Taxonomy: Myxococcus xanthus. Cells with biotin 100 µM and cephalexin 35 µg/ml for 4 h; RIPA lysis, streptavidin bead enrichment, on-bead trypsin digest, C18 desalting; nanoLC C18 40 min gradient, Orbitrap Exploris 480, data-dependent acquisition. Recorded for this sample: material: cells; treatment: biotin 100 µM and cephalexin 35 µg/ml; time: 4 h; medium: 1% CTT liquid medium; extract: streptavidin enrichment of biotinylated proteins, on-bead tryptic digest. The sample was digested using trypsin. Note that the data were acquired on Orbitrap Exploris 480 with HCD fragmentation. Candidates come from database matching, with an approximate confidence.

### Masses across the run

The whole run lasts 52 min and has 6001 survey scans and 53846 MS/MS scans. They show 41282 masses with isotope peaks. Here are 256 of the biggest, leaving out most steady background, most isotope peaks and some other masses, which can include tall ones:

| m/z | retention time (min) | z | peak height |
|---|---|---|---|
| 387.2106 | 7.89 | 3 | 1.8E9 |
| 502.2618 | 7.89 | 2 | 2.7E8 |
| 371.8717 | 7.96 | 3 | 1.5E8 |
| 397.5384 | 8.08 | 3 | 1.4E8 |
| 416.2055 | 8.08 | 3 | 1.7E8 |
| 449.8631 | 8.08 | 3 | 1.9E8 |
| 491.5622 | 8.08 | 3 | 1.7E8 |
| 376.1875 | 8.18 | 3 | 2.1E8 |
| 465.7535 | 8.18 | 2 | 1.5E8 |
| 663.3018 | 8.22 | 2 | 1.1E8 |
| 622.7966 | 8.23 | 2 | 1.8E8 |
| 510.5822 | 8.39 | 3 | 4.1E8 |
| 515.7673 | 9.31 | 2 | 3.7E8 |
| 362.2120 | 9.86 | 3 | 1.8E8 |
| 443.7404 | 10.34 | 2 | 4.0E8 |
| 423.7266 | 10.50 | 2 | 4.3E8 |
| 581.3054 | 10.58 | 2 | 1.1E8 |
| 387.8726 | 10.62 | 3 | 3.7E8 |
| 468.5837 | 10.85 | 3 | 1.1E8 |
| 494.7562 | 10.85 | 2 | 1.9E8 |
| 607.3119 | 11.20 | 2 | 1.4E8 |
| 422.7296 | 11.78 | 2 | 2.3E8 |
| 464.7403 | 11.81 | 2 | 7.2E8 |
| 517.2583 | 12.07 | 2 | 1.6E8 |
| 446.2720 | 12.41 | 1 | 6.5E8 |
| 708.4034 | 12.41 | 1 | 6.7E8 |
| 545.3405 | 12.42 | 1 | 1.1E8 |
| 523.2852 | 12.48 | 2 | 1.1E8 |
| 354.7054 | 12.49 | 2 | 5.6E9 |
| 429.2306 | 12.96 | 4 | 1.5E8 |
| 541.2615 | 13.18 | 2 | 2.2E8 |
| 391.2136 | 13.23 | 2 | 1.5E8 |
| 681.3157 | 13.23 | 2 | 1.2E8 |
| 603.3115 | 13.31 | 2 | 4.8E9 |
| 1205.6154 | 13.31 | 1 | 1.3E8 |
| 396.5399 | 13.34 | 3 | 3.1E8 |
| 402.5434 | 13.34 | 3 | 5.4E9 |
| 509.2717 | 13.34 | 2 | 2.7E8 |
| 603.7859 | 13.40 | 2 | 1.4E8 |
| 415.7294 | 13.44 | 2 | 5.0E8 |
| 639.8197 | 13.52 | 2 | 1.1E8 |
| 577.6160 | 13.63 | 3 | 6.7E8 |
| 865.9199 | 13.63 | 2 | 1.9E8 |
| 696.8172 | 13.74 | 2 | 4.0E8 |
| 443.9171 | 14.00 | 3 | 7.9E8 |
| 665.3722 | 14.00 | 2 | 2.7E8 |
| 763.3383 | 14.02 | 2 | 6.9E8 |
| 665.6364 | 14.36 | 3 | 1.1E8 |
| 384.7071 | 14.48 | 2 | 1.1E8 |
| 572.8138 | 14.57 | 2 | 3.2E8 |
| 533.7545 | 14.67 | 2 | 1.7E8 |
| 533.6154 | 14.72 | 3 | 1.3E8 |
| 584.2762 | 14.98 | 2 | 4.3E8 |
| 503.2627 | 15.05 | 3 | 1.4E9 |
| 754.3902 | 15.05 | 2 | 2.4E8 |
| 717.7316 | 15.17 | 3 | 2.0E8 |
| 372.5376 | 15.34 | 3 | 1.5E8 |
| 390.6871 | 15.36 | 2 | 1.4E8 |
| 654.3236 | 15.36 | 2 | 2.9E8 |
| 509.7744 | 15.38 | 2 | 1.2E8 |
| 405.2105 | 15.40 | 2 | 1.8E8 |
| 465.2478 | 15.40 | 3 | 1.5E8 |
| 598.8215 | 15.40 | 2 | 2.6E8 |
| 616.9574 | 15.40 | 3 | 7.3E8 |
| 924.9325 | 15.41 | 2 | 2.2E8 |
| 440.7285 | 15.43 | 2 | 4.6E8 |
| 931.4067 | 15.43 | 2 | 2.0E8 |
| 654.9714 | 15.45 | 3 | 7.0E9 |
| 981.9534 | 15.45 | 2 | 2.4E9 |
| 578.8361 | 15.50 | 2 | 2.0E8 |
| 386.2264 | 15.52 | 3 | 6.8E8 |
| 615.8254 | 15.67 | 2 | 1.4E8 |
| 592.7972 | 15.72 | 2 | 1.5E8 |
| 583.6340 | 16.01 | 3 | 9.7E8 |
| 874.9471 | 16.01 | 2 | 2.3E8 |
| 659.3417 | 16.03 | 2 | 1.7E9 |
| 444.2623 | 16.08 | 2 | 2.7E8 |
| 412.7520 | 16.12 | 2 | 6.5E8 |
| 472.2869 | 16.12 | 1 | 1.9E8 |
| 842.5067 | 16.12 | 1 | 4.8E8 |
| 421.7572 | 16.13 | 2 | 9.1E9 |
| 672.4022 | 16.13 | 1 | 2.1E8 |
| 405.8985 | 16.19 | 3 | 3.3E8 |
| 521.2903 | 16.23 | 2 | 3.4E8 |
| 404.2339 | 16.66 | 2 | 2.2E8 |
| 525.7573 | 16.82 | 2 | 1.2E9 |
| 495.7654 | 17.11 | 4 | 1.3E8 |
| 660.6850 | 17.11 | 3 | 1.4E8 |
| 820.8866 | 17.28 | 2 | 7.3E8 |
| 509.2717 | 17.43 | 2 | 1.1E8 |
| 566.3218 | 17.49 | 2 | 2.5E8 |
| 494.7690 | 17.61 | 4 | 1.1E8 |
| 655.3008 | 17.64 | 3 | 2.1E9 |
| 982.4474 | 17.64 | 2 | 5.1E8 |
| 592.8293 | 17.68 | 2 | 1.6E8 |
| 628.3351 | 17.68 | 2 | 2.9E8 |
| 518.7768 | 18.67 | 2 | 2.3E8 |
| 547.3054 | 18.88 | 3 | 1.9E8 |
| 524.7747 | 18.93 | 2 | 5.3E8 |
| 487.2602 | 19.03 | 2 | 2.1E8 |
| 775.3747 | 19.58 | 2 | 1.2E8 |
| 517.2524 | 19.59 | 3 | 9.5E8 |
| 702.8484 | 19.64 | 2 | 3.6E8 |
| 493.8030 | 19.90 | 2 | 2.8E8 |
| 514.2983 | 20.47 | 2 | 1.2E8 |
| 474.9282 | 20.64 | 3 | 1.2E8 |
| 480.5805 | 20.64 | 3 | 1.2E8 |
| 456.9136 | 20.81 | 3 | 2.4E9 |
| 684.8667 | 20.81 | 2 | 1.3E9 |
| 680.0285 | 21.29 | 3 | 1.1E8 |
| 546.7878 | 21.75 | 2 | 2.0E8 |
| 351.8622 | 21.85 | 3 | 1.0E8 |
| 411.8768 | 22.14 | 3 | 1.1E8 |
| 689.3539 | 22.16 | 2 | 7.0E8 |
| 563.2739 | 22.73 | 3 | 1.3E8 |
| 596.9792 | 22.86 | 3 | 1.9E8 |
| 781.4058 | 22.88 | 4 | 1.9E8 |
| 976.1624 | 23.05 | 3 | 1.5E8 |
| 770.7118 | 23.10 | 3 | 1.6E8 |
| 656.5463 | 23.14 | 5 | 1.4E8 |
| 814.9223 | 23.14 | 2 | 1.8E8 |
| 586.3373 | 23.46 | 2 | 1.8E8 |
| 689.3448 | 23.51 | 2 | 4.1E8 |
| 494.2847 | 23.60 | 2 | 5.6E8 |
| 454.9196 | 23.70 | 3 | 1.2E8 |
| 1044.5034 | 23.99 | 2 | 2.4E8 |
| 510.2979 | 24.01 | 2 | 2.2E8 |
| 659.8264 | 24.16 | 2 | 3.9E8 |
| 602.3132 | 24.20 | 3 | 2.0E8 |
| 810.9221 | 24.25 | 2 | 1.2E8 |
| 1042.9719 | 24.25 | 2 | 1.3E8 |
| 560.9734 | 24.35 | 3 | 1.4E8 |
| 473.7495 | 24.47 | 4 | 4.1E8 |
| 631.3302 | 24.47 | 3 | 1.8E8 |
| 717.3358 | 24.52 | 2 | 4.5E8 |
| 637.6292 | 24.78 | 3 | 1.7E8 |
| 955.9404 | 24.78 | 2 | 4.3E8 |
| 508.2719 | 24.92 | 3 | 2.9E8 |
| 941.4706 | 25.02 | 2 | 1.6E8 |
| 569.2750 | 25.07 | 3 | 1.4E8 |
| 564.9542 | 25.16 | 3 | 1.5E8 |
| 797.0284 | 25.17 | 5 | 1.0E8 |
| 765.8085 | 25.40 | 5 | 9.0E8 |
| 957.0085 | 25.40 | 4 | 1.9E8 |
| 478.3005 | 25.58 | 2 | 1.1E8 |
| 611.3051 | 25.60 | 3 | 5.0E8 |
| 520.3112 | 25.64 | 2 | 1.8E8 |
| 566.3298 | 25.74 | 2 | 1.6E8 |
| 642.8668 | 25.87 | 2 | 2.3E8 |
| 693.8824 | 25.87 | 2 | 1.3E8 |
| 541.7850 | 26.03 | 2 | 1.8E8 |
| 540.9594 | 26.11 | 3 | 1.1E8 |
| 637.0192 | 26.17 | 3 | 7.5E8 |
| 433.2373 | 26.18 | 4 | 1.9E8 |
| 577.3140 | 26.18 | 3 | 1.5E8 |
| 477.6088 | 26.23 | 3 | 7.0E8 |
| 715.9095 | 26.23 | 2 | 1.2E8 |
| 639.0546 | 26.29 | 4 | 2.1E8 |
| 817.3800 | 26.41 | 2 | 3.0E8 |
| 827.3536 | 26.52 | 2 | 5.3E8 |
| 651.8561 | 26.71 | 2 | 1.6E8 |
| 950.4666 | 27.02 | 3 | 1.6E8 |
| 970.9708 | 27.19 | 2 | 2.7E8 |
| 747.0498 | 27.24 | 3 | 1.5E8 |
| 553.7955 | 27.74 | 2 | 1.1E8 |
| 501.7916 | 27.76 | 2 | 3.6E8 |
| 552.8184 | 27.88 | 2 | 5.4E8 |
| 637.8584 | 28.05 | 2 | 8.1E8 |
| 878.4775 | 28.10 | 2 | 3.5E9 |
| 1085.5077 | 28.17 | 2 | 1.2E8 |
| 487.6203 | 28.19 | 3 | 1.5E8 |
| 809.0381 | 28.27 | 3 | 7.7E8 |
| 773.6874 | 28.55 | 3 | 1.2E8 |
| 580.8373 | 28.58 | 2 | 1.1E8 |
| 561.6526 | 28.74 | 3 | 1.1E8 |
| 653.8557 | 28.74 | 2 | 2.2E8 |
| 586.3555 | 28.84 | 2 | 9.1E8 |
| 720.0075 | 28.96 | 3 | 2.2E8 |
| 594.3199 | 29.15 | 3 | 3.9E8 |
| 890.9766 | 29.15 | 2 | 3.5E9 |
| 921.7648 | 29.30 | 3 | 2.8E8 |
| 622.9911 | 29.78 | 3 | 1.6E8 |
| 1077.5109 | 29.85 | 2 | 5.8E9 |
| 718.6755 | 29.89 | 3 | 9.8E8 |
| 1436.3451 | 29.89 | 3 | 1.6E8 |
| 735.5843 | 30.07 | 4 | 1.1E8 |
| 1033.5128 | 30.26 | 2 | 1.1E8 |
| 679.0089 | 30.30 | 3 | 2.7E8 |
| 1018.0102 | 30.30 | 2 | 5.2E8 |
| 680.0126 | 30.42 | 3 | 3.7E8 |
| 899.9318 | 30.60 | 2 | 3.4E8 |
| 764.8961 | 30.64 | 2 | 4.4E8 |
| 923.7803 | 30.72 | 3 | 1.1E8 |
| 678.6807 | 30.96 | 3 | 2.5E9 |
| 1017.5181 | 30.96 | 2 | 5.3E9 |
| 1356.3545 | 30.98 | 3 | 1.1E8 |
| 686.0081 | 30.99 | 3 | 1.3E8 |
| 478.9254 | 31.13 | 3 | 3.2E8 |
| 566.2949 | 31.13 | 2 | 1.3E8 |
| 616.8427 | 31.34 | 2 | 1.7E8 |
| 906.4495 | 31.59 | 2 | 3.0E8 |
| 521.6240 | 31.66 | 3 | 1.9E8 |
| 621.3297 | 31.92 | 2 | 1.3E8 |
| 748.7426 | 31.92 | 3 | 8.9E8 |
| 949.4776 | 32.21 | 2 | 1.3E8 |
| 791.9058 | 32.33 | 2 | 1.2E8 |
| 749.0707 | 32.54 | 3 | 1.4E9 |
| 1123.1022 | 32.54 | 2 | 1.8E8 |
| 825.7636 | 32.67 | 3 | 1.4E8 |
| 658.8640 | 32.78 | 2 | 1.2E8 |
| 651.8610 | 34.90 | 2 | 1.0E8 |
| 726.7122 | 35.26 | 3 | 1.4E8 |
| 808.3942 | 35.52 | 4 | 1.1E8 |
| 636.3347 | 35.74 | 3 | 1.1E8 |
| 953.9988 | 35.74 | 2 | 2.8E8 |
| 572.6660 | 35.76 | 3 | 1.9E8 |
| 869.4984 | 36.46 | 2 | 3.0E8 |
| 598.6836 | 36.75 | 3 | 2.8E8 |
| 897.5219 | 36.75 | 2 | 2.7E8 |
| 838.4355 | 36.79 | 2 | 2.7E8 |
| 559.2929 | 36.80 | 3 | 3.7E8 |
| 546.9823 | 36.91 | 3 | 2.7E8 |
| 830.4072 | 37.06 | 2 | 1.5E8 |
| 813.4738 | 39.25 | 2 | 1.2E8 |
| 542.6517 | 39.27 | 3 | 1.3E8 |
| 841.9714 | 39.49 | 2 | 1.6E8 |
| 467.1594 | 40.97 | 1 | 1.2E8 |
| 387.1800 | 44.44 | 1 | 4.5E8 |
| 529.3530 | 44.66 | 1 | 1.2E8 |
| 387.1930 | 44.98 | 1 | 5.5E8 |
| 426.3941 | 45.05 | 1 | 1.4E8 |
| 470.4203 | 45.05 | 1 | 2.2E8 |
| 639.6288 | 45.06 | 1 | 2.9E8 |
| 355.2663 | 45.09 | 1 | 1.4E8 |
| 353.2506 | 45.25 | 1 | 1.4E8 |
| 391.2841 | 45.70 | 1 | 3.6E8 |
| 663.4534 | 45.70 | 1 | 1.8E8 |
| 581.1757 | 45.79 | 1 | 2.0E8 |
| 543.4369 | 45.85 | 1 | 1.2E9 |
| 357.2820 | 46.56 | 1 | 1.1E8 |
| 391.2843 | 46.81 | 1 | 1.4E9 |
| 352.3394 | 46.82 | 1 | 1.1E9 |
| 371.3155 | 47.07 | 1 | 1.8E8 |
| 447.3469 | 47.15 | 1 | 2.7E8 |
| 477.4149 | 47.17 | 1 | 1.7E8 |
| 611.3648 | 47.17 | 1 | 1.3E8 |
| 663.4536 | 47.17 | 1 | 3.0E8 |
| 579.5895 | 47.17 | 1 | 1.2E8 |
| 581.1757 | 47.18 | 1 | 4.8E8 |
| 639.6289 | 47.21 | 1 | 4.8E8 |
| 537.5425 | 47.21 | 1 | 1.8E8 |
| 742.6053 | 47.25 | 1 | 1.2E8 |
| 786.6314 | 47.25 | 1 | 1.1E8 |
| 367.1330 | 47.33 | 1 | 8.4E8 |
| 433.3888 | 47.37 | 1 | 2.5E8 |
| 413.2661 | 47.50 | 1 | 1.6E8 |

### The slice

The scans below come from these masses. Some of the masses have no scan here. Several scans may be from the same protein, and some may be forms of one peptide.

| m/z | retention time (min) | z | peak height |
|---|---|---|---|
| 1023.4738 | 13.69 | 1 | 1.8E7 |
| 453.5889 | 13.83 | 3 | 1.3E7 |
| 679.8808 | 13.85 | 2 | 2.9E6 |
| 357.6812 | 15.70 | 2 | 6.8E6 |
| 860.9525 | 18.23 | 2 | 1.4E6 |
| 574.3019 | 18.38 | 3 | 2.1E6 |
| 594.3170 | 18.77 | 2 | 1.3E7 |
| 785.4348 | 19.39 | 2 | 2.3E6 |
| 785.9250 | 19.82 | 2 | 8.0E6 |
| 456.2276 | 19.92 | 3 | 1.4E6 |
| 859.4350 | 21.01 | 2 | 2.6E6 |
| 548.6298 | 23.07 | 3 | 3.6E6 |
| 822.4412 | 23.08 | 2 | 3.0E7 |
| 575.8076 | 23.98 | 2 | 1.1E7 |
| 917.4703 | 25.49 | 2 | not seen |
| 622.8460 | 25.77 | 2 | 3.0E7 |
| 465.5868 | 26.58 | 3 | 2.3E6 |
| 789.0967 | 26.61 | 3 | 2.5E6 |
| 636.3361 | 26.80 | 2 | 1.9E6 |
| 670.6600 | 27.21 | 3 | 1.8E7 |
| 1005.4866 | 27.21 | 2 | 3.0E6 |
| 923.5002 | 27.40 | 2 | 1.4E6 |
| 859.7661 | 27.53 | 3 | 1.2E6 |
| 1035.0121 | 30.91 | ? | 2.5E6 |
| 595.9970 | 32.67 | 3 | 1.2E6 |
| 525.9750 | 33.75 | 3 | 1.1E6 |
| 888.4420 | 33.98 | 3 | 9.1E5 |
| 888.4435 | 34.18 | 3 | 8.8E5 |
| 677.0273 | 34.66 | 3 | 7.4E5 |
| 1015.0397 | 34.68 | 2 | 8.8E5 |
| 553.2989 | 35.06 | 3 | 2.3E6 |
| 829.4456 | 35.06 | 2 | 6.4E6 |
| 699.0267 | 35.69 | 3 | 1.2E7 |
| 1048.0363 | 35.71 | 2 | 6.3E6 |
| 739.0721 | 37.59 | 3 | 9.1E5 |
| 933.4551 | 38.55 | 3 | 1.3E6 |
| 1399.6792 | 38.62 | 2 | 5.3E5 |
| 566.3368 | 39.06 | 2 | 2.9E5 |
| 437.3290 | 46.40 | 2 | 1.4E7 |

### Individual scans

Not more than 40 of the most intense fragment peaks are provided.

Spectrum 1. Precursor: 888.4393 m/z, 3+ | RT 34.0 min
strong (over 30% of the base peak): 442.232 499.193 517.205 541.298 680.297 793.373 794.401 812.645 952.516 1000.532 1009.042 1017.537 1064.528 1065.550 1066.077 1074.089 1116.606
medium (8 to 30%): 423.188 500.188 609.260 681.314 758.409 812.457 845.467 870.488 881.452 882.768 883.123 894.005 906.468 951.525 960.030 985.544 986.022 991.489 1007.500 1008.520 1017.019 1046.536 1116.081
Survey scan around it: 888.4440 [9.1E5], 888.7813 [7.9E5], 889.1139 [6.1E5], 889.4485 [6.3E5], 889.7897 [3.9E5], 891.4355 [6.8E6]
Sequence: EIAQVGTISANGDETIGTIIADAM[Oxidation]EK - 90%
Source protein: Chaperonin GroEL 2 (groEL2, Q1D2S1)
Fragment matches:
y3: 423.188
b4: 442.232
b5: 541.298
y5: 609.260
y6: 680.297
y7: 793.373
b8: 812.457
precursor-NH3+++: 882.768
y8: 906.468
b10-H2O: 952.516
y10-CH4SO: 1000.532
y9: 1007.500
y10-H2O: 1046.536
y10: 1064.528

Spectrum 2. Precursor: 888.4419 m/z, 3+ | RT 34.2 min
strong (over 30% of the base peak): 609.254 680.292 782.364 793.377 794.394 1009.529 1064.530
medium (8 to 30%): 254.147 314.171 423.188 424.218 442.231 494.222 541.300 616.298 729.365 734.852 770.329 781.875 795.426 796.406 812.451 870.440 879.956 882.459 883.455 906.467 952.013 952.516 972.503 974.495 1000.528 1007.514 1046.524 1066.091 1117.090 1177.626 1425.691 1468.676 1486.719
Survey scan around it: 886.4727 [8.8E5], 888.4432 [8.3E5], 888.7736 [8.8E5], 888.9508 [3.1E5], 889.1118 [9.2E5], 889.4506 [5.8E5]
The same precursor as scan 1 and at about the same time. The peaks in common include scan 1's b8, y3, y5, y6, y7, y8, y9 and y10.
Sequence: EIAQVGTISANGDETIGTIIADAM[Oxidation]EK - 99%
Source protein: Chaperonin GroEL 2 (groEL2, Q1D2S1)
Fragment matches:
b3: 314.171
y3: 423.188
b4-H2O: 424.218
b4: 442.231
y4: 494.222
b5: 541.300
y5: 609.254
y6-CH4SO: 616.298
y6: 680.292
y15-NH3++: 781.875
y7: 793.377
b8-NH3: 795.426
b8: 812.451
b9-NH3: 882.459
y8: 906.467
b10-H2O: 952.516
y10-CH4SO: 1000.528
y9: 1007.514
y10-H2O: 1046.524
y10: 1064.530
y11: 1177.626
b15-H2O: 1468.676
b15: 1486.719

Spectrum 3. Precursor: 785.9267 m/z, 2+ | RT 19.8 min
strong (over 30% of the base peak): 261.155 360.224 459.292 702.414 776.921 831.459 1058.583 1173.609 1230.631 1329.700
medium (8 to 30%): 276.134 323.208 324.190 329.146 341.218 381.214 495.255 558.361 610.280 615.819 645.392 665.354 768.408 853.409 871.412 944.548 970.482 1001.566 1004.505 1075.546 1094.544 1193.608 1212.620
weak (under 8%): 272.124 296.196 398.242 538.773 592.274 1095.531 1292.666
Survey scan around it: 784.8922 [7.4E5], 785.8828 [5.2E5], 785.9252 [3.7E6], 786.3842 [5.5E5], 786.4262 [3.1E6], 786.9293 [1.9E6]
Sequence: QIVGN[Deamidated]GGLEGSVVVNK - 99%
Source protein: Chaperonin GroEL 2 (groEL2, Q1D2S1)
Fragment matches:
y2: 261.155
int. VGN[Deamidated]: 272.124
b3-H2O: 323.208
b3-NH3: 324.190
int. VGN[Deamidated]G: 329.146
b3: 341.218
y3: 360.224
b4-NH3: 381.214
b4: 398.242
y4: 459.292
b5-H2O: 495.255
y5: 558.361
b7-NH3: 610.280
y13++: 615.819
y6: 645.392
y14++: 665.354
y7: 702.414
precursor-H2O++: 776.921
y8: 831.459
y9: 944.548
y10: 1001.566
y11: 1058.583
b12-H2O: 1094.544
b12-NH3: 1095.531
y12: 1173.609
b13-H2O: 1193.608
y13-H2O: 1212.620
y13: 1230.631
y14: 1329.700

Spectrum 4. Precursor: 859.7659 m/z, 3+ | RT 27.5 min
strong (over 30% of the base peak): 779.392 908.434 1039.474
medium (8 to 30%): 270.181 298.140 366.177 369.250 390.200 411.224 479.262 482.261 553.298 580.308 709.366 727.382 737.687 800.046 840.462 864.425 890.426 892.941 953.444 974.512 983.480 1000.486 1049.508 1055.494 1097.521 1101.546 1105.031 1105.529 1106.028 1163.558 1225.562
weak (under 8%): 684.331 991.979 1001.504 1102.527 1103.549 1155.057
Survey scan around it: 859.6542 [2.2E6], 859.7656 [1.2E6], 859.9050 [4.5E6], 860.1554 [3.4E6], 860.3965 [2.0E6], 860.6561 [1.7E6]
Sequence: GLVVVGFPSNDFGGQEPGSSEEIKK - 90%
Source protein: Glutathione peroxidase (MXAN_2389, Q1D9R4)
Fragment matches:
b3: 270.181
b4: 369.250
y18++: 953.444
y9: 974.512
y20++: 1055.494
y10: 1103.549
y21++: 1105.031
y21++ isotope: 1105.529
y21++ 2nd isotope: 1106.028
Further peaks fit a co-eluting peptide: VEHLTFIC[Carbamidomethyl]TPNKTDAGPTNNWMEPEAAYTK, 4+, precursor 859.65. Ions: b3 366.177, y3 411.224, b4 479.262, y4 482.261, y5 553.298, b5 580.308, b6 727.382, y7 779.392, b7 840.462, y8 908.434, b8 1000.486, y9 1039.474, b9 1101.546, y10 1225.562

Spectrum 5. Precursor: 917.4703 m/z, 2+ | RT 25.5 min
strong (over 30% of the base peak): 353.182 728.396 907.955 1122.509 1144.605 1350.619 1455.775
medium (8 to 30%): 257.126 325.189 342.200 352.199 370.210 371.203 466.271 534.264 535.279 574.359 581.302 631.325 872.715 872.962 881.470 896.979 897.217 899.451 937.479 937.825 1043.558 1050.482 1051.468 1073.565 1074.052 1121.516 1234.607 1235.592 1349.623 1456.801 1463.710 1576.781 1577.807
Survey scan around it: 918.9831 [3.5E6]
Sequence: SFGSPTITK[Biotin]DGVTVAK - 35%
Source protein: Chaperonin GroEL 2 (groEL2, Q1D2S1) (or a close relative), if the peptide is right
Fragment matches:
y6: 574.359
y12++: 728.396
y8: 1043.558
y9: 1144.605
y12: 1455.775

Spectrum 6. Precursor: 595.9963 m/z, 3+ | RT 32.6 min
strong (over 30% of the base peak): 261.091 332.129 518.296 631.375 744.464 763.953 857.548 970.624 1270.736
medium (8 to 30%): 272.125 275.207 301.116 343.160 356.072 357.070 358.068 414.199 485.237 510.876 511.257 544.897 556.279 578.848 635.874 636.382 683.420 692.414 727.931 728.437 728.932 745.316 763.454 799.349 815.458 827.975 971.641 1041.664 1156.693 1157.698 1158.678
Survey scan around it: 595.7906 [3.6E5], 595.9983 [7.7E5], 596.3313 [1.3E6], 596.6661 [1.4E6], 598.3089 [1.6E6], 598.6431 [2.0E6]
Sequence: MEAALNDALILINEKK - 99%
Source protein: Chaperonin GroEL 2 (groEL2, Q1D2S1)
Fragment matches:
b2: 261.091
int. EAA: 272.125
y2: 275.207
int. NDA: 301.116
b3: 332.129
int. LND: 343.160
int. ALND: 414.199
y4: 518.296
y10++: 578.848
y5: 631.375
y11++: 635.874
y12-H2O++: 683.420
y12++: 692.414
y13++: 727.931
y13++ isotope: 728.437
y6: 744.464
b7: 745.316
y14++: 763.454
y14++ isotope: 763.953
y15++: 827.975
y7: 857.548
y8: 970.624
y9: 1041.664
y10: 1156.693
y11: 1270.736

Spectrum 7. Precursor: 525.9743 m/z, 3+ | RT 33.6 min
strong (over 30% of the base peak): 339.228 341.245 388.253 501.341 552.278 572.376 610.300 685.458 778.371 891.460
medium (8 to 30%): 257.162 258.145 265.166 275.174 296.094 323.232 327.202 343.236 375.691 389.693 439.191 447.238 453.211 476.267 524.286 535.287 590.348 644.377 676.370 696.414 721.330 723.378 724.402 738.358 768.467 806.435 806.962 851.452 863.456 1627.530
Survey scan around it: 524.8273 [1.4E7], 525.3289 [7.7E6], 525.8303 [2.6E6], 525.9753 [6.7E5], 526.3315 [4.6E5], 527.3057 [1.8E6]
Sequence: VSDHLPEIIAIIQK - 99%
Source protein: Cysteine--tRNA ligase (cysS, A0A7Y4IK61)
Fragment matches:
y2-H2O: 257.162
y2-NH3: 258.145
y2: 275.174
y6++: 343.236
y3: 388.253
b7++: 389.693
b4: 439.191
int. SDHL: 453.211
y4: 501.341
a5: 524.286
b5: 552.278
y5: 572.376
y6: 685.458
b7: 778.371
a8: 863.456
b8: 891.460

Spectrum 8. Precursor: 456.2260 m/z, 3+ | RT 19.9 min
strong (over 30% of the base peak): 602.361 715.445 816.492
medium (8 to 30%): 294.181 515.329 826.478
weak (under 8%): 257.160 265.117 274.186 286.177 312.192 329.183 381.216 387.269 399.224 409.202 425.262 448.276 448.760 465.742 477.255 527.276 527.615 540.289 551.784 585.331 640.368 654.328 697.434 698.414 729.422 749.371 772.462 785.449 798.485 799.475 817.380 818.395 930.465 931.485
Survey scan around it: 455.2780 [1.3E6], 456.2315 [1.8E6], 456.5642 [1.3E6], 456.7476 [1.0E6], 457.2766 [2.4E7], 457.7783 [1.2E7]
Sequence: TYTALYNDLHR - 90%
Source protein: Oxygen-dependent FAD-linked oxidoreductase (MXAN_6144, Q1CZ98)
Fragment matches:
b2: 265.117
y6++: 409.202
y3: 425.262
y7++: 465.742
y4: 540.289
y9++: 551.784
y5: 654.328
y6: 817.380
y7: 930.465

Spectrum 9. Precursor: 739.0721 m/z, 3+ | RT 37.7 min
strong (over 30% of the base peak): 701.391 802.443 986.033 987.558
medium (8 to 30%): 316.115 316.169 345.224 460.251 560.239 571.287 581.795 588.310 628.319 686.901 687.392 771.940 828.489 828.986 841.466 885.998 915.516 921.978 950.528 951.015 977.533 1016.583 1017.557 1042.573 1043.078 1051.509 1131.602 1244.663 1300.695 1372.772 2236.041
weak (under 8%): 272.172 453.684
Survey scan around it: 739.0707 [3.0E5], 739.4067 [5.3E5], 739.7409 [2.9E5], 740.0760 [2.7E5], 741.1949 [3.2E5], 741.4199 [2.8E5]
Sequence: MIAEDLGIKLDTITLQDLGR - 99%
Source protein: Chaperonin GroEL 2 (groEL2, Q1D2S1)
Fragment matches:
int. AED: 316.115
b3: 316.169
y3: 345.224
y4: 460.251
b5: 560.239
y5-NH3: 571.287
y5: 588.310
y12++: 686.901
y6: 701.391
y14++: 771.940
y7: 802.443
y15++: 828.489
y15++ isotope: 828.986
y16++: 885.998
y8: 915.516
y17++: 950.528
y18-NH3++: 977.533
y18++: 986.033
y9: 1016.583
y19++: 1042.573
y19++ isotope: 1043.078
y10: 1131.602
y11: 1244.663
b12: 1300.695
y12: 1372.772

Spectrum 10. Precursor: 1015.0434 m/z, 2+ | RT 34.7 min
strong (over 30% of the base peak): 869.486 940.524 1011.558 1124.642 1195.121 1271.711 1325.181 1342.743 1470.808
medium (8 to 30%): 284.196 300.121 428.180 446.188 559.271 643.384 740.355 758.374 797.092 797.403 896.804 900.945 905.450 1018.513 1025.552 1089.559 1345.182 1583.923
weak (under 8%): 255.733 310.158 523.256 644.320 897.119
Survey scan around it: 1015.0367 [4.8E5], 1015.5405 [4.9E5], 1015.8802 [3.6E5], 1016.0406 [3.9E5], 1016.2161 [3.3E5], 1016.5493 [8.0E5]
Sequence: DTTQIQAFLAAPENLQLR - 99%
Source protein: ABC-three component systems C-terminal domain-containing protein (MXAN_1904, Q1DB24)
Fragment matches:
b3-H2O: 300.121
b4-H2O: 428.180
b4: 446.188
b5: 559.271
y5: 643.384
b7-H2O: 740.355
b7: 758.374
y7: 869.486
y8: 940.524
y9: 1011.558
b9: 1018.513
b10: 1089.559
y10: 1124.642
y11: 1271.711
y12: 1342.743
y13: 1470.808

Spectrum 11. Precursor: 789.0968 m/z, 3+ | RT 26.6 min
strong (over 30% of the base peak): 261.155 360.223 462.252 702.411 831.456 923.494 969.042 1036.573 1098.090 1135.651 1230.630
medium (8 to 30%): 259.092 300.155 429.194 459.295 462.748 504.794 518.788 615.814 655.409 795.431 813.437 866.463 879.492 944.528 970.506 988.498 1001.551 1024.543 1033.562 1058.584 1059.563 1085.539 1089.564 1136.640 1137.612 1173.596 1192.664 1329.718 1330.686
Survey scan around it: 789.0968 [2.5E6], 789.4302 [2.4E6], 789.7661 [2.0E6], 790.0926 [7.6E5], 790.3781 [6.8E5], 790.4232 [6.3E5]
Against scan 3, the neutral mass is about 794.43 Da heavier. The peaks in common include that scan's y8, y9, y10, y11, y12, y13, y13++ and y14. Shifted by that mass: scan 3's b3 to 1135.651 (b10 here), b4 to 1192.664 (b11 here).
Sequence: AVEEPLRQIVGN[Deamidated]GGLEGSVVVNK - 95%
Source protein: Chaperonin GroEL 2 (groEL2, Q1D2S1)
Fragment matches:
int. EE: 259.092
y2: 261.155
b3: 300.155
y3: 360.223
b4: 429.194
y4: 459.295
b8++: 462.252
b9++: 518.788
y13++: 615.814
y7: 702.411
b7: 795.431
y8-H2O: 813.437
y8: 831.456
b8: 923.494
y9: 944.528
y19++: 969.042
y10: 1001.551
y20-H2O++: 1024.543
y20++: 1033.562
b9: 1036.573
y11: 1058.584
y21-NH3++: 1089.564
y21++: 1098.090
b10: 1135.651
y12: 1173.596
b11: 1192.664
y13: 1230.630
y14: 1329.718

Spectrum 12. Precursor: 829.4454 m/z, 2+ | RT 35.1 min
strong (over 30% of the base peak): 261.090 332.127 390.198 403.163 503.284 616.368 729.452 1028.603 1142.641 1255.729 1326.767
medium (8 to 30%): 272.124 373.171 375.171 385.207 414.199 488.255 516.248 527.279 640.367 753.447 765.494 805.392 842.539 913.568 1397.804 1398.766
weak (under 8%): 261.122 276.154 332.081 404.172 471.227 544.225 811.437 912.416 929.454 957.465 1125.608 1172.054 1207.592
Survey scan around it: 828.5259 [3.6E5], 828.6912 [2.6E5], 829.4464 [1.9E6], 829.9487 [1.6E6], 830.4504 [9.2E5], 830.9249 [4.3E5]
Compared with scan 6, this peptide measures about 128.09 Da lighter. The peaks in common include scan 6's b2 and b3. Shifted by that mass: that scan's y4 to 390.198 (y3 here), y5 to 503.284 (y4 here), y6 to 616.368 (y5 here), y7 to 729.452 (y6 here), y8 to 842.539 (y7 here).
Sequence: MEAALNDALILINEK - 99%
Source protein: Chaperonin GroEL 2 (groEL2, Q1D2S1)
Fragment matches:
b2: 261.090
int. EAA: 272.124
y2: 276.154
b3: 332.127
y3-NH3: 373.171
a4: 375.171
int. EAAL: 385.207
y3: 390.198
b4: 403.163
int. ALND: 414.199
a5: 488.255
y4: 503.284
b5: 516.248
y5: 616.368
y6: 729.452
y7: 842.539
b9-NH3: 912.416
y8: 913.568
b9: 929.454
y9: 1028.603
y10-NH3: 1125.608
y10: 1142.641
y11: 1255.729
y12: 1326.767
y13: 1397.804

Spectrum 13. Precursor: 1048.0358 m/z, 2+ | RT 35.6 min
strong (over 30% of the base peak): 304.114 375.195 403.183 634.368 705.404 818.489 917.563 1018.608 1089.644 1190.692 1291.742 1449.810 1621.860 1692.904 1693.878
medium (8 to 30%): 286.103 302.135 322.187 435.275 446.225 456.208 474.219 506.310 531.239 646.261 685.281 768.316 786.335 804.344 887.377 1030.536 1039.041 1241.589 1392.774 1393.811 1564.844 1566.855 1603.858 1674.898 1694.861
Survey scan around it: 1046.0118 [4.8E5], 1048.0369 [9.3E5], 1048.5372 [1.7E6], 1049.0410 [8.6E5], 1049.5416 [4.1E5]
Sequence: TSDVAGDGTTTATVLAQAIFR - 99%
Source protein: Chaperonin GroEL 2 (groEL2, Q1D2S1)
Fragment matches:
b3-H2O: 286.103
int. SDV: 302.135
b3: 304.114
y2: 322.187
b4: 403.183
y3: 435.275
a5: 446.225
b5-H2O: 456.208
b5: 474.219
y4: 506.310
b6: 531.239
y5: 634.368
b7: 646.261
b8-H2O: 685.281
y6: 705.404
b9-H2O: 786.335
b9: 804.344
y7: 818.489
b10-H2O: 887.377
y8: 917.563
y9: 1018.608
precursor-H2O++: 1039.041
y10: 1089.644
y11: 1190.692
y12: 1291.742
y13: 1392.774
y14: 1449.810
y15: 1564.844
y16-H2O: 1603.858
y16: 1621.860
y17-H2O: 1674.898
y17: 1692.904

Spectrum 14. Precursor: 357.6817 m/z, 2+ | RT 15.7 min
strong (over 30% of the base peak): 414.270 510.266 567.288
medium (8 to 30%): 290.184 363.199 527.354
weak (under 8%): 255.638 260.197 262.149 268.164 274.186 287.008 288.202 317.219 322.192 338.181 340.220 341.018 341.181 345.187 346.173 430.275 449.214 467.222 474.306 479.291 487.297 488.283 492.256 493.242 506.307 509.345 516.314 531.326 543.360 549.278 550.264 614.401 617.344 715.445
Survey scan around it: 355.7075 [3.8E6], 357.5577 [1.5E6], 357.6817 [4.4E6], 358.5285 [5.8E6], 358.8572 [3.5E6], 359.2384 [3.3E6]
Sequence: unidentified

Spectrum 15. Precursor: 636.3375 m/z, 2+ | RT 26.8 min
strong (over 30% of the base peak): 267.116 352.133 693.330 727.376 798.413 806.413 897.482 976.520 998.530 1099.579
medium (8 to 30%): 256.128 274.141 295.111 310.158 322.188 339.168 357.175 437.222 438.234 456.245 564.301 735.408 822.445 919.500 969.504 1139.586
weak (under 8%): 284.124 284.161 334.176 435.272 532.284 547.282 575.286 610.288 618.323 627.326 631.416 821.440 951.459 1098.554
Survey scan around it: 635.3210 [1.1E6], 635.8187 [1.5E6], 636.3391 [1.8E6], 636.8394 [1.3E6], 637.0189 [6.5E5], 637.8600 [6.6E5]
Sequence: TATTVAYEIFR - 99%
Source protein: Ribonuclease, Rne/Rng family (MXAN_5640, Q1D0P4)
Fragment matches:
b3-H2O: 256.128
b3: 274.141
y2: 322.188
int. VAY: 334.176
b4-H2O: 357.175
y3: 435.272
b5-H2O: 456.245
y4-NH3: 547.282
precursor-H2O++: 627.326
y5: 727.376
y6: 798.413
y7: 897.482
y8: 998.530
y9: 1099.579
Further peaks fit a co-eluting peptide: MYGLLENQFR, 2+, precursor 635.82. Ions: b2 295.111, b3 352.133, y5 693.330, y6 806.413, y7 919.500, y8 976.520, y9 1139.586

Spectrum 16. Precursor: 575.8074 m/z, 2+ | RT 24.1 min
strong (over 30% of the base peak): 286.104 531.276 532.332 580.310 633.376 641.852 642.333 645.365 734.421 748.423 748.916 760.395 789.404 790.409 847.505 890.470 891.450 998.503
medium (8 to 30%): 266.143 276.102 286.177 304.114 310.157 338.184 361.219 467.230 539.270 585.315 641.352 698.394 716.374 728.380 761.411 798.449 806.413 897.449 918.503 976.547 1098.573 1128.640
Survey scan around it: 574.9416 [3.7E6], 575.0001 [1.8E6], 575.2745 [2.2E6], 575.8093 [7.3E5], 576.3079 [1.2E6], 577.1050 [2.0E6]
Sequence: SSELTTPFLR - 99%
Source protein: Oxygen-dependent FAD-linked oxidoreductase (MXAN_6144, Q1CZ98)
Fragment matches:
b3-H2O: 286.104
b3: 304.114
y5: 633.376
y6: 734.421
y7: 847.505
y8: 976.547
Further peaks fit a co-eluting peptide: KVTLALVTHDAGGLTAR, 3+, precursor 575.00. Ions: y7 645.365, y8 760.395, y9 897.449, y10 998.503

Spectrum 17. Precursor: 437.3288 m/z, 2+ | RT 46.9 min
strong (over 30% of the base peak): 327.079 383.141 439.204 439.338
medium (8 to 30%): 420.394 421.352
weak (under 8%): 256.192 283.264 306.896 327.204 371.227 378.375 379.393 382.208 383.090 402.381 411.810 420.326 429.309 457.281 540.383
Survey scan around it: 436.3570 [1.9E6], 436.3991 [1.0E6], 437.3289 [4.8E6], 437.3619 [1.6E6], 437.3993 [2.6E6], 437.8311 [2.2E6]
Sequence: no reliable match

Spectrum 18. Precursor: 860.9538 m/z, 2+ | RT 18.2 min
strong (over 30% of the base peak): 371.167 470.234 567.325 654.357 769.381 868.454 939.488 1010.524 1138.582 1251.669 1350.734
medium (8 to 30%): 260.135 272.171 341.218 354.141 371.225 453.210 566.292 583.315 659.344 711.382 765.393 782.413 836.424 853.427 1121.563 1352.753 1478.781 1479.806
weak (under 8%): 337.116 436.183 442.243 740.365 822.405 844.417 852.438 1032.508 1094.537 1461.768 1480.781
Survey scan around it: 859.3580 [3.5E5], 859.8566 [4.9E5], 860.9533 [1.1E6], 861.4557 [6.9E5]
Sequence: NQQVIQAAVDSPPTPR - 99%
Source protein: ABC-three component systems C-terminal domain-containing protein (MXAN_1904, Q1DB24)
Fragment matches:
y2: 272.171
int. QVI: 341.218
b3-NH3: 354.141
b3: 371.167
a4: 442.243
b4-NH3: 453.210
b4: 470.234
b5-NH3: 566.292
y5: 567.325
b5: 583.315
y6: 654.357
b6: 711.382
b7-NH3: 765.393
y7: 769.381
b7: 782.413
b8-NH3: 836.424
precursor-NH3++: 852.438
y8: 868.454
y9: 939.488
y10: 1010.524
y11-NH3: 1121.563
y11: 1138.582
y12: 1251.669
y13: 1350.734
y14-NH3: 1461.768
y14: 1478.781

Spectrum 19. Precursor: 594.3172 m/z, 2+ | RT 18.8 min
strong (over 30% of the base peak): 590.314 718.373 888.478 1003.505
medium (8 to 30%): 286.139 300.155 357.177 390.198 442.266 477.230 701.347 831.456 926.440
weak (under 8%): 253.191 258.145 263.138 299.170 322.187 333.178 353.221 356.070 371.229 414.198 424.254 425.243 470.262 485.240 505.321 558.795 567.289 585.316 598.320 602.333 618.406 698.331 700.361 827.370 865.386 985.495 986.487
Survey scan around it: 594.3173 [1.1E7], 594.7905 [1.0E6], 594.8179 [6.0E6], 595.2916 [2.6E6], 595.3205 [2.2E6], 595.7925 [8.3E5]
Sequence: ALDGLQLSGGEK - 99%
Source protein: Chaperonin GroEL 2 (groEL2, Q1D2S1)
Fragment matches:
y2-H2O: 258.145
int. LDG: 286.139
int. GLQ: 299.170
b3: 300.155
y3: 333.178
b4: 357.177
y4: 390.198
int. DGLQ: 414.198
a5: 442.266
b5: 470.262
y5: 477.230
y11++: 558.795
precursor-H2O++: 585.316
y6: 590.314
b6: 598.320
y7-H2O: 700.361
y7-NH3: 701.347
y7: 718.373
y8: 831.456
y9: 888.478
y10-H2O: 985.495
y10-NH3: 986.487
y10: 1003.505
Further peaks fit a co-eluting peptide: YVVEMYASAR, 2+, precursor 594.79. Ions: b2 263.138, y5 567.289, y6 698.331, y7 827.370, y8 926.440

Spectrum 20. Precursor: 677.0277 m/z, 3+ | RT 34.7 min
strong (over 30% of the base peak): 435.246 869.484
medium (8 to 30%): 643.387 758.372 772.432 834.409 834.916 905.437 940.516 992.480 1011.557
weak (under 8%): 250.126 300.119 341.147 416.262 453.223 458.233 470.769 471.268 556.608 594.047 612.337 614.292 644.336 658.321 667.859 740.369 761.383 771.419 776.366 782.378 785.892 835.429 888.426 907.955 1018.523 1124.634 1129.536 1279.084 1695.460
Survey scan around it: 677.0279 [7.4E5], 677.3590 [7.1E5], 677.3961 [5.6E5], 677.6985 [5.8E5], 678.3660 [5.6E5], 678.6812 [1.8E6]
Same neutral mass as scan 10, in a different charge state and at about the same time. Shared peaks include that scan's b7, b9, y5, y7, y8, y9 and y10.
Sequence: DTTQIQAFLAAPENLQLR - 90%
Source protein: ABC-three component systems C-terminal domain-containing protein (MXAN_1904, Q1DB24)
Fragment matches:
b3-H2O: 300.119
int. PEN: 341.147
y3: 416.262
y7++: 435.246
y8++: 470.769
y8++ isotope: 471.268
y5: 643.387
b7: 758.372
y6: 772.432
y7: 869.484
b8: 905.437
y8: 940.516
y9: 1011.557
b9: 1018.523
y10: 1124.634

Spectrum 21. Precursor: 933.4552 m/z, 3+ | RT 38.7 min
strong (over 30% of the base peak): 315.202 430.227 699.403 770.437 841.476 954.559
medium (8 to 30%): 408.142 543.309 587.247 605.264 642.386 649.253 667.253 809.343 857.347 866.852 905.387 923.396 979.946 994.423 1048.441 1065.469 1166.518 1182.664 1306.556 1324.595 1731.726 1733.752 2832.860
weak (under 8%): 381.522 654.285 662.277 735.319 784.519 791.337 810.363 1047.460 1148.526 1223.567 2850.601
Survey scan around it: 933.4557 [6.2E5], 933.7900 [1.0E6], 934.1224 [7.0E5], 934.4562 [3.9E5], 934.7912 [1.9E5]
Sequence: ESSGPFGFNAATGTYEDLLAAGVIDPAK - 99%
Source protein: Chaperonin GroEL 2 (groEL2, Q1D2S1)
Fragment matches:
y3: 315.202
int. YED: 408.142
y4: 430.227
y5: 543.309
b6-H2O: 587.247
b6: 605.264
y6: 642.386
b7: 662.277
y7: 699.403
y8: 770.437
b8-H2O: 791.337
b8: 809.343
y9: 841.476
b9-H2O: 905.387
b9: 923.396
y10: 954.559
b10: 994.423
b11-H2O: 1047.460
b11-NH3: 1048.441
b11: 1065.469
b12: 1166.518
y12: 1182.664
b14-H2O: 1306.556
b14: 1324.595
b17: 1731.726

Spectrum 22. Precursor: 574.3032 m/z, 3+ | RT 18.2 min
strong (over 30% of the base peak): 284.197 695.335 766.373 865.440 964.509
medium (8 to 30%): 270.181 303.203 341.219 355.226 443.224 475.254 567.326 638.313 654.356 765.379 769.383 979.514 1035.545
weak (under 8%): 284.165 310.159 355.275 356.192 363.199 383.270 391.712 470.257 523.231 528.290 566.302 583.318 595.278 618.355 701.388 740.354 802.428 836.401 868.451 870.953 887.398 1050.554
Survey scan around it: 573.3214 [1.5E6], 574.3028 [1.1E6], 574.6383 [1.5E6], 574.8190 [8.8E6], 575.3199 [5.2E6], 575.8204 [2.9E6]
The same neutral mass as scan 18, in a different charge state and at about the same time. Shared peaks include scan 18's b5, y5, y6, y7 and y8.
Sequence: NQQVIQAAVDSPPTPR - 90%
Source protein: ABC-three component systems C-terminal domain-containing protein (MXAN_1904, Q1DB24)
Fragment matches:
y5++: 284.165
y3-NH3: 356.192
y5: 567.326
b5: 583.318
y6: 654.356
b7-NH3: 765.379
y7: 769.383
y8: 868.451
Further peaks fit a co-eluting peptide: IAVVAGYGDVGK, 2+, precursor 574.82. Ions: b3 284.197, y3 303.203, y5 475.254, y6 638.313, y7 695.335, y8 766.373, y9 865.440, y10 964.509, y11 1035.545

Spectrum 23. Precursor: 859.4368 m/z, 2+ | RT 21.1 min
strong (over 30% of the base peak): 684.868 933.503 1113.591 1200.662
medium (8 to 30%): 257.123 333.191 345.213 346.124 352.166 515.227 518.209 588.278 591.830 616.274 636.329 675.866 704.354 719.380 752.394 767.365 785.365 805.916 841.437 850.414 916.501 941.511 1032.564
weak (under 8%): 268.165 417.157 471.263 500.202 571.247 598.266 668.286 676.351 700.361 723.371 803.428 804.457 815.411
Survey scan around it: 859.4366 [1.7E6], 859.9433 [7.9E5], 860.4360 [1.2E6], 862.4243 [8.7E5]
Sequence: ATEDTPAVPLSPYAASK - 90%
Source protein: GDP-4-dehydro-6-deoxy-D-mannose reductase (BHS09_26775, A0AAE6G3J4)
Fragment matches:
int. PAV: 268.165
int. TED: 346.124
b4: 417.157
b5-H2O: 500.202
b5: 518.209
y12-H2O++: 591.830
y6: 636.329
b7-H2O: 668.286
y14-NH3++: 700.361
y7: 723.371
b8-H2O: 767.365
b8: 785.365
y16-NH3++: 815.411
precursor-H2O++: 850.414
y9: 933.503
y10: 1032.564
y12: 1200.662

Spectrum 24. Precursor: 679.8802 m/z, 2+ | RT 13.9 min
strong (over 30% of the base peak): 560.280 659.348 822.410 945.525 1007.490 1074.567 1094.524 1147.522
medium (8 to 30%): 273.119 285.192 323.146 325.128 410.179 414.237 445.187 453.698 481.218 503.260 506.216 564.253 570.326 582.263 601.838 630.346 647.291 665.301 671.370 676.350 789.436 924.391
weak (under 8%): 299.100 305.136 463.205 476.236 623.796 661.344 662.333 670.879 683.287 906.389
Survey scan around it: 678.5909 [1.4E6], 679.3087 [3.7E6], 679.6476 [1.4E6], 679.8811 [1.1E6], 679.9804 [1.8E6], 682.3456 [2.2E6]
Sequence: VGKEGVITVEEAK - 99%
Source protein: Chaperonin GroEL 2 (groEL2, Q1D2S1) (or a close relative)
Fragment matches:
b3: 285.192
b4: 414.237
y4: 476.236
b6: 570.326
y11++: 601.838
y12++: 630.346
precursor-H2O++: 670.879
precursor-NH3++: 671.370
y6: 676.350
y7: 789.436
y9: 945.525
y10: 1074.567

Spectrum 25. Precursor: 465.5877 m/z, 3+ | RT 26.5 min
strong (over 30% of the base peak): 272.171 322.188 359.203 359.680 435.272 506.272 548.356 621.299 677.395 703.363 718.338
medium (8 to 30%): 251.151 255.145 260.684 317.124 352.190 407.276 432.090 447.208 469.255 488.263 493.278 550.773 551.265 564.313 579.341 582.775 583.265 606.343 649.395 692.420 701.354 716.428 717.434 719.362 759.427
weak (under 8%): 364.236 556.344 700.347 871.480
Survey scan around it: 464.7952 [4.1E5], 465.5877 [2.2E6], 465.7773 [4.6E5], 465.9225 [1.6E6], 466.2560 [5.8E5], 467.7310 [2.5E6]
Sequence: ALHLLEPDFSPR - 99%
Source protein: Cysteine--tRNA ligase (cysS, A0A7Y4IK61)
Fragment matches:
int. LH: 251.151
y2-NH3: 255.145
y2: 272.171
b3: 322.188
y3: 359.203
y6++: 359.680
int. LHL: 364.236
a4: 407.276
b4: 435.272
y4-H2O: 488.263
int. HLLE: 493.278
y4: 506.272
b5: 548.356
y5: 621.299
b6: 677.395
y6-H2O: 700.347

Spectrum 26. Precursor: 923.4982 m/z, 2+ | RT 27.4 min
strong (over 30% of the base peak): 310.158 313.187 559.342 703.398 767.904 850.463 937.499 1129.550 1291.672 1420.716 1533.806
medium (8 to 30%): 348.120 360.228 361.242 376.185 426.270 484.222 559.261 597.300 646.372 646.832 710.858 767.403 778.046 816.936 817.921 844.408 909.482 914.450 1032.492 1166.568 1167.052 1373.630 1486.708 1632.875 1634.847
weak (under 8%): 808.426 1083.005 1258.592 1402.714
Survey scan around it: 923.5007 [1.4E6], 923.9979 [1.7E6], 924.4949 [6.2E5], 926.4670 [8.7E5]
Sequence: NVVIEK[Biotin]SFGSPTITK - 90%
Source protein: Chaperonin GroEL 2 (groEL2, Q1D2S1) (or a close relative)
Fragment matches:
b3: 313.187
y3: 361.242
b4: 426.270
int. EK[Biotin]: 484.222
y5: 559.342
y6: 646.372
y7: 703.398
y11++: 710.858
y12++: 767.403
y12++ isotope: 767.904
y13-NH3++: 808.426
y13++: 816.936
y8: 850.463
b6: 909.482
y9: 937.499
y10: 1291.672
y11-H2O: 1402.714
y11: 1420.716
y12: 1533.806
y13: 1632.875

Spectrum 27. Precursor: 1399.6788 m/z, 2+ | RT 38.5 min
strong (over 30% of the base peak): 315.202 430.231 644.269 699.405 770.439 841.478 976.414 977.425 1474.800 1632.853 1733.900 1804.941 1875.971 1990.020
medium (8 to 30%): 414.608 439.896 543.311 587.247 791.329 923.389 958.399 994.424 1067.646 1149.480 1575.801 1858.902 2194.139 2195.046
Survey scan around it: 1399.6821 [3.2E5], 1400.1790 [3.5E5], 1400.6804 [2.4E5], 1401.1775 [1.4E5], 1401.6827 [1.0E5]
The same neutral mass as scan 21, at another charge and at about the same time. Shared peaks include scan 21's b9, b10, y3, y4, y5, y7, y8 and y9.
Sequence: ESSGPFGFNAATGTYEDLLAAGVIDPAK - 99%
Source protein: Chaperonin GroEL 2 (groEL2, Q1D2S1)
Fragment matches:
y3: 315.202
y4: 430.231
y5: 543.311
b6-H2O: 587.247
b7-H2O: 644.269
y7: 699.405
y8: 770.439
b8-H2O: 791.329
y9: 841.478
b9: 923.389
b10-H2O: 976.414
b10: 994.424
y11: 1067.646
b12-NH3: 1149.480
y14: 1474.800
y16: 1632.853
y17: 1733.900
y18: 1804.941
y19: 1875.971
y20: 1990.020
y22: 2194.139

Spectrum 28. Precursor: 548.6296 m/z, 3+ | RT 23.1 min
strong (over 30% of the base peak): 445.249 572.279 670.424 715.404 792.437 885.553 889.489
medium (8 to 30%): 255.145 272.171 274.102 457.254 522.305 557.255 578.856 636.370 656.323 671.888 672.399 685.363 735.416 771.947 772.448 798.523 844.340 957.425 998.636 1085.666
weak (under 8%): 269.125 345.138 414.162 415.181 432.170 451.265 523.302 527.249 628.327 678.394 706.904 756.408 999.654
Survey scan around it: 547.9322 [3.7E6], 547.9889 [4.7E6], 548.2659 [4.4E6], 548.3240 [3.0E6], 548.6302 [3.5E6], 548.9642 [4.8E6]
Sequence: AAVEEGVVPGGGVAYIR - 99%
Source protein: Chaperonin GroEL 2 (groEL2, Q1D2S1)
Fragment matches:
int. PGGG: 269.125
int. VEEG: 415.181
y9++: 445.249
y3: 451.265
y4: 522.305
b6: 557.255
a7: 628.327
b7: 656.323
y6: 678.394
y7: 735.416
y8: 792.437
y9: 889.489
Further peaks fit a co-eluting peptide: AGGHFGEMGLIDNAPR, 3+, precursor 547.93. Ions: y2 272.171, y4 457.254, y5 572.279, y6 685.363, b9 844.340, b10 957.425

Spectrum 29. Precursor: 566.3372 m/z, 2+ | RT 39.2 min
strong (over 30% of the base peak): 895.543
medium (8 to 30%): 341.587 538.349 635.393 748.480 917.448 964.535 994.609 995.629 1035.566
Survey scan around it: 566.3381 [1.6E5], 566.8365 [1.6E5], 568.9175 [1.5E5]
Sequence: HVFLFSLLR - 99%
Source protein: Oxygen-dependent FAD-linked oxidoreductase (MXAN_6144, Q1CZ98)
Fragment matches:
y5: 635.393
y6: 748.480
y7: 895.543
y8: 994.609

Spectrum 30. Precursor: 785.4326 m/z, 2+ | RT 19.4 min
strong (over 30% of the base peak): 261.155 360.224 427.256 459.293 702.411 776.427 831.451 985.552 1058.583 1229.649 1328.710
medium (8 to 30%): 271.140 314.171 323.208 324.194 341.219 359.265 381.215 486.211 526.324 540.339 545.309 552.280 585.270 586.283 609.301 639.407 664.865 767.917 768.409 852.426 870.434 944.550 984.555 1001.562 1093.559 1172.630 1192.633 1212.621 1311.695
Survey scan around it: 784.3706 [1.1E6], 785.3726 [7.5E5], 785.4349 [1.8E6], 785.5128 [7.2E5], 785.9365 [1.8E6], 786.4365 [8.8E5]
Against scan 3, this peptide measures about 0.99 Da lighter. The peaks in common include that scan's y2, y3, y4, y7, y8, y9, y10 and y11. Shifted by that mass, divided by the ion's charge: that scan's y12 to 1172.630, y13 to 1229.649, y14 to 1328.710, y14++ to 664.865.
Sequence: QIVGNGGLEGSVVVNK - 99%
Source protein: Chaperonin GroEL 2 (groEL2, Q1D2S1)
Fragment matches:
y2: 261.155
int. VGN: 271.140
b3-H2O: 323.208
b3-NH3: 324.194
b3: 341.219
y3: 360.224
b4-NH3: 381.215
y4: 459.293
b6-NH3: 552.280
b7-NH3: 609.301
y14++: 664.865
y7: 702.411
precursor-H2O++: 776.427
y8: 831.451
y9: 944.550
y10-NH3: 984.555
y10: 1001.562
y11: 1058.583
b12-H2O: 1093.559
y12: 1172.630
b13-H2O: 1192.633
y13-NH3: 1212.621
y13: 1229.649
y14-NH3: 1311.695
y14: 1328.710

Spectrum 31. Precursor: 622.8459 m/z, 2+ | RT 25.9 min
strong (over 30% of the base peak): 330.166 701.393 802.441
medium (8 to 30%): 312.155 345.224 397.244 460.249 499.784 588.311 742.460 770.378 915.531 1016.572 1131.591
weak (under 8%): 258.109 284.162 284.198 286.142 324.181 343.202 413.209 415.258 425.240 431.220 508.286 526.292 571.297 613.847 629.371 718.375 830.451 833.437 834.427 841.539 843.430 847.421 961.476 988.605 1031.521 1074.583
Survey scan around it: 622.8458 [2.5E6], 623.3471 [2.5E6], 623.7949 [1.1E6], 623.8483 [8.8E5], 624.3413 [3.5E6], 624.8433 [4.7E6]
Relative to scan 9, the neutral mass is about 970.52 Da lighter. Shared peaks include scan 9's y3, y4, y5, y6, y7, y8, y9 and y10.
Sequence: LDTITLQDLGR - 99%
Source protein: Chaperonin GroEL 2 (groEL2, Q1D2S1)
Fragment matches:
y5-NH3++: 286.142
b3-H2O: 312.155
b3: 330.166
y3: 345.224
b4-H2O: 425.240
y4: 460.249
y9-H2O++: 499.784
b5-H2O: 526.292
y5: 588.311
y6: 701.393
y7: 802.441
y8: 915.531
y9: 1016.572
y10: 1131.591

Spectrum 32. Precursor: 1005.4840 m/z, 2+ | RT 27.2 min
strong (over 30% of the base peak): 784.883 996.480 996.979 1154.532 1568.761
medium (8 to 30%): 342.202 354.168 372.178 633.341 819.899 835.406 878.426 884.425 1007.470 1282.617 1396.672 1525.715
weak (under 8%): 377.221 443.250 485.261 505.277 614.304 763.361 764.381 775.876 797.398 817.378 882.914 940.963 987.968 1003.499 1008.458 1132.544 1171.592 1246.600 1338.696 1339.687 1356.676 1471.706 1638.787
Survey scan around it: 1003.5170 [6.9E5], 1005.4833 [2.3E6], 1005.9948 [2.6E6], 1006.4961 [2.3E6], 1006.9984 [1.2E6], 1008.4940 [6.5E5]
Sequence: EIELENKFENMGAQMVK - 99%
Source protein: Chaperonin GroEL 2 (groEL2, Q1D2S1)
Fragment matches:
b3-H2O: 354.168
b3: 372.178
y3: 377.221
b4: 485.261
y4: 505.277
b5: 614.304
y6: 633.341
y13++: 763.361
y7: 764.381
b14++: 817.378
y14++: 819.899
y8: 878.426
b15++: 882.914
y15++: 884.425
y16++: 940.963
precursor-H2O++: 996.480
precursor-NH3++: 996.979
b8: 1003.499
y9: 1007.470
b9: 1132.544
y10: 1154.532
b10: 1246.600
y11: 1282.617
y12: 1396.672
y13: 1525.715
y14: 1638.787

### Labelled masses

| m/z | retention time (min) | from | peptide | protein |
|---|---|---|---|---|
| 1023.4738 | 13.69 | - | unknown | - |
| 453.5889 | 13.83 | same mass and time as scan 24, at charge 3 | VGKEGVITVEEAK | groEL2 (or a close relative) |
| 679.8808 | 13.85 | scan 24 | VGKEGVITVEEAK | groEL2 (or a close relative) |
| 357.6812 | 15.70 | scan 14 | unknown | - |
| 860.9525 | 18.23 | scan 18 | NQQVIQAAVDSPPTPR | ABC-three component systems C-terminal domain-containing protein (Q1DB24) |
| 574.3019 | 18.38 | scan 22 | NQQVIQAAVDSPPTPR | ABC-three component systems C-terminal domain-containing protein (Q1DB24) |
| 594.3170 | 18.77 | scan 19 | ALDGLQLSGGEK | groEL2 |
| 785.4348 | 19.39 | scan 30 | QIVGNGGLEGSVVVNK | groEL2 |
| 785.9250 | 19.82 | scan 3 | QIVGN[Deamidated]GGLEGSVVVNK | groEL2 |
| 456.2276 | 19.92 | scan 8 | TYTALYNDLHR | Oxygen-dependent FAD-linked oxidoreductase (Q1CZ98) |
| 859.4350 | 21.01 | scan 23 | ATEDTPAVPLSPYAASK | GDP-4-dehydro-6-deoxy-D-mannose reductase (A0AAE6G3J4) |
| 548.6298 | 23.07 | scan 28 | AAVEEGVVPGGGVAYIR | groEL2 |
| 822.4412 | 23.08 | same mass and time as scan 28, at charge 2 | AAVEEGVVPGGGVAYIR | groEL2 |
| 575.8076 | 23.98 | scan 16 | SSELTTPFLR | Oxygen-dependent FAD-linked oxidoreductase (Q1CZ98) |
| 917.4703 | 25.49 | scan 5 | SFGSPTITK[Biotin]DGVTVAK (only a guess) | groEL2 (or a close relative), if the peptide is right |
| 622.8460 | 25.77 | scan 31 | LDTITLQDLGR | groEL2 |
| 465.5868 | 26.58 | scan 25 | ALHLLEPDFSPR | cysS |
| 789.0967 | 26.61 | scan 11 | AVEEPLRQIVGN[Deamidated]GGLEGSVVVNK | groEL2 |
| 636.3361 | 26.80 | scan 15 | TATTVAYEIFR | Ribonuclease, Rne/Rng family (Q1D0P4) |
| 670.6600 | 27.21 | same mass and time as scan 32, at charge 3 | EIELENKFENMGAQMVK | groEL2 |
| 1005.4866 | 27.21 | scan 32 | EIELENKFENMGAQMVK | groEL2 |
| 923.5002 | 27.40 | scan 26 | NVVIEK[Biotin]SFGSPTITK | groEL2 (or a close relative) |
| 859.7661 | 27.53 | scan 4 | GLVVVGFPSNDFGGQEPGSSEEIKK | Glutathione peroxidase (Q1D9R4) |
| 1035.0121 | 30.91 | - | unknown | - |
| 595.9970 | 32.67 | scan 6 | MEAALNDALILINEKK | groEL2 |
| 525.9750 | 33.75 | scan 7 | VSDHLPEIIAIIQK | cysS |
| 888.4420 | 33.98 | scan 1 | EIAQVGTISANGDETIGTIIADAM[Oxidation]EK | groEL2 |
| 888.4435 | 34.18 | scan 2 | EIAQVGTISANGDETIGTIIADAM[Oxidation]EK | groEL2 |
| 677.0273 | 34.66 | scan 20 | DTTQIQAFLAAPENLQLR | ABC-three component systems C-terminal domain-containing protein (Q1DB24) |
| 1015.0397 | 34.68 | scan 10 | DTTQIQAFLAAPENLQLR | ABC-three component systems C-terminal domain-containing protein (Q1DB24) |
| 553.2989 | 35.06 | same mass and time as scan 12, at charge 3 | MEAALNDALILINEK | groEL2 |
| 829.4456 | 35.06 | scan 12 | MEAALNDALILINEK | groEL2 |
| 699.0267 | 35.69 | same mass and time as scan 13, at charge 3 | TSDVAGDGTTTATVLAQAIFR | groEL2 |
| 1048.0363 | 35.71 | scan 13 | TSDVAGDGTTTATVLAQAIFR | groEL2 |
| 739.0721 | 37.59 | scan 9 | MIAEDLGIKLDTITLQDLGR | groEL2 |
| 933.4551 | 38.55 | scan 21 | ESSGPFGFNAATGTYEDLLAAGVIDPAK | groEL2 |
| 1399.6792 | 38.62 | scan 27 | ESSGPFGFNAATGTYEDLLAAGVIDPAK | groEL2 |
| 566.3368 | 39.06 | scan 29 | HVFLFSLLR | Oxygen-dependent FAD-linked oxidoreductase (Q1CZ98) |
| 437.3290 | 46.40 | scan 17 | unknown | - |

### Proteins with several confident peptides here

- Scans 1, 2, 3, 6, 9, 11, 12, 13, 19, 21, 24, 26, 27, 28, 30, 31 and 32: 14 peptides of Chaperonin GroEL 2 (groEL2, Q1D2S1). These scans cover residues 36-50, 58-74, 80-100, 142-180, 210-225, 299-318, 404-420, 424-435, 444-466 and 469-496 of its 549 residues. 2 of the peptides could also come from a close relative. Scan 5 may belong here too.
- Scans 7 and 25: 2 peptides of Cysteine--tRNA ligase (cysS, A0A7Y4IK61). These scans cover residues 121-146 of its 504 residues.
- Scans 8, 16 and 29: 3 peptides of Oxygen-dependent FAD-linked oxidoreductase (MXAN_6144, Q1CZ98). These scans cover residues 243-253, 384-393 and 399-407 of its 482 residues.
- Scans 10, 18, 20 and 22: 2 peptides of ABC-three component systems C-terminal domain-containing protein (MXAN_1904, Q1DB24). These scans cover residues 189-204 and 231-248 of its 320 residues.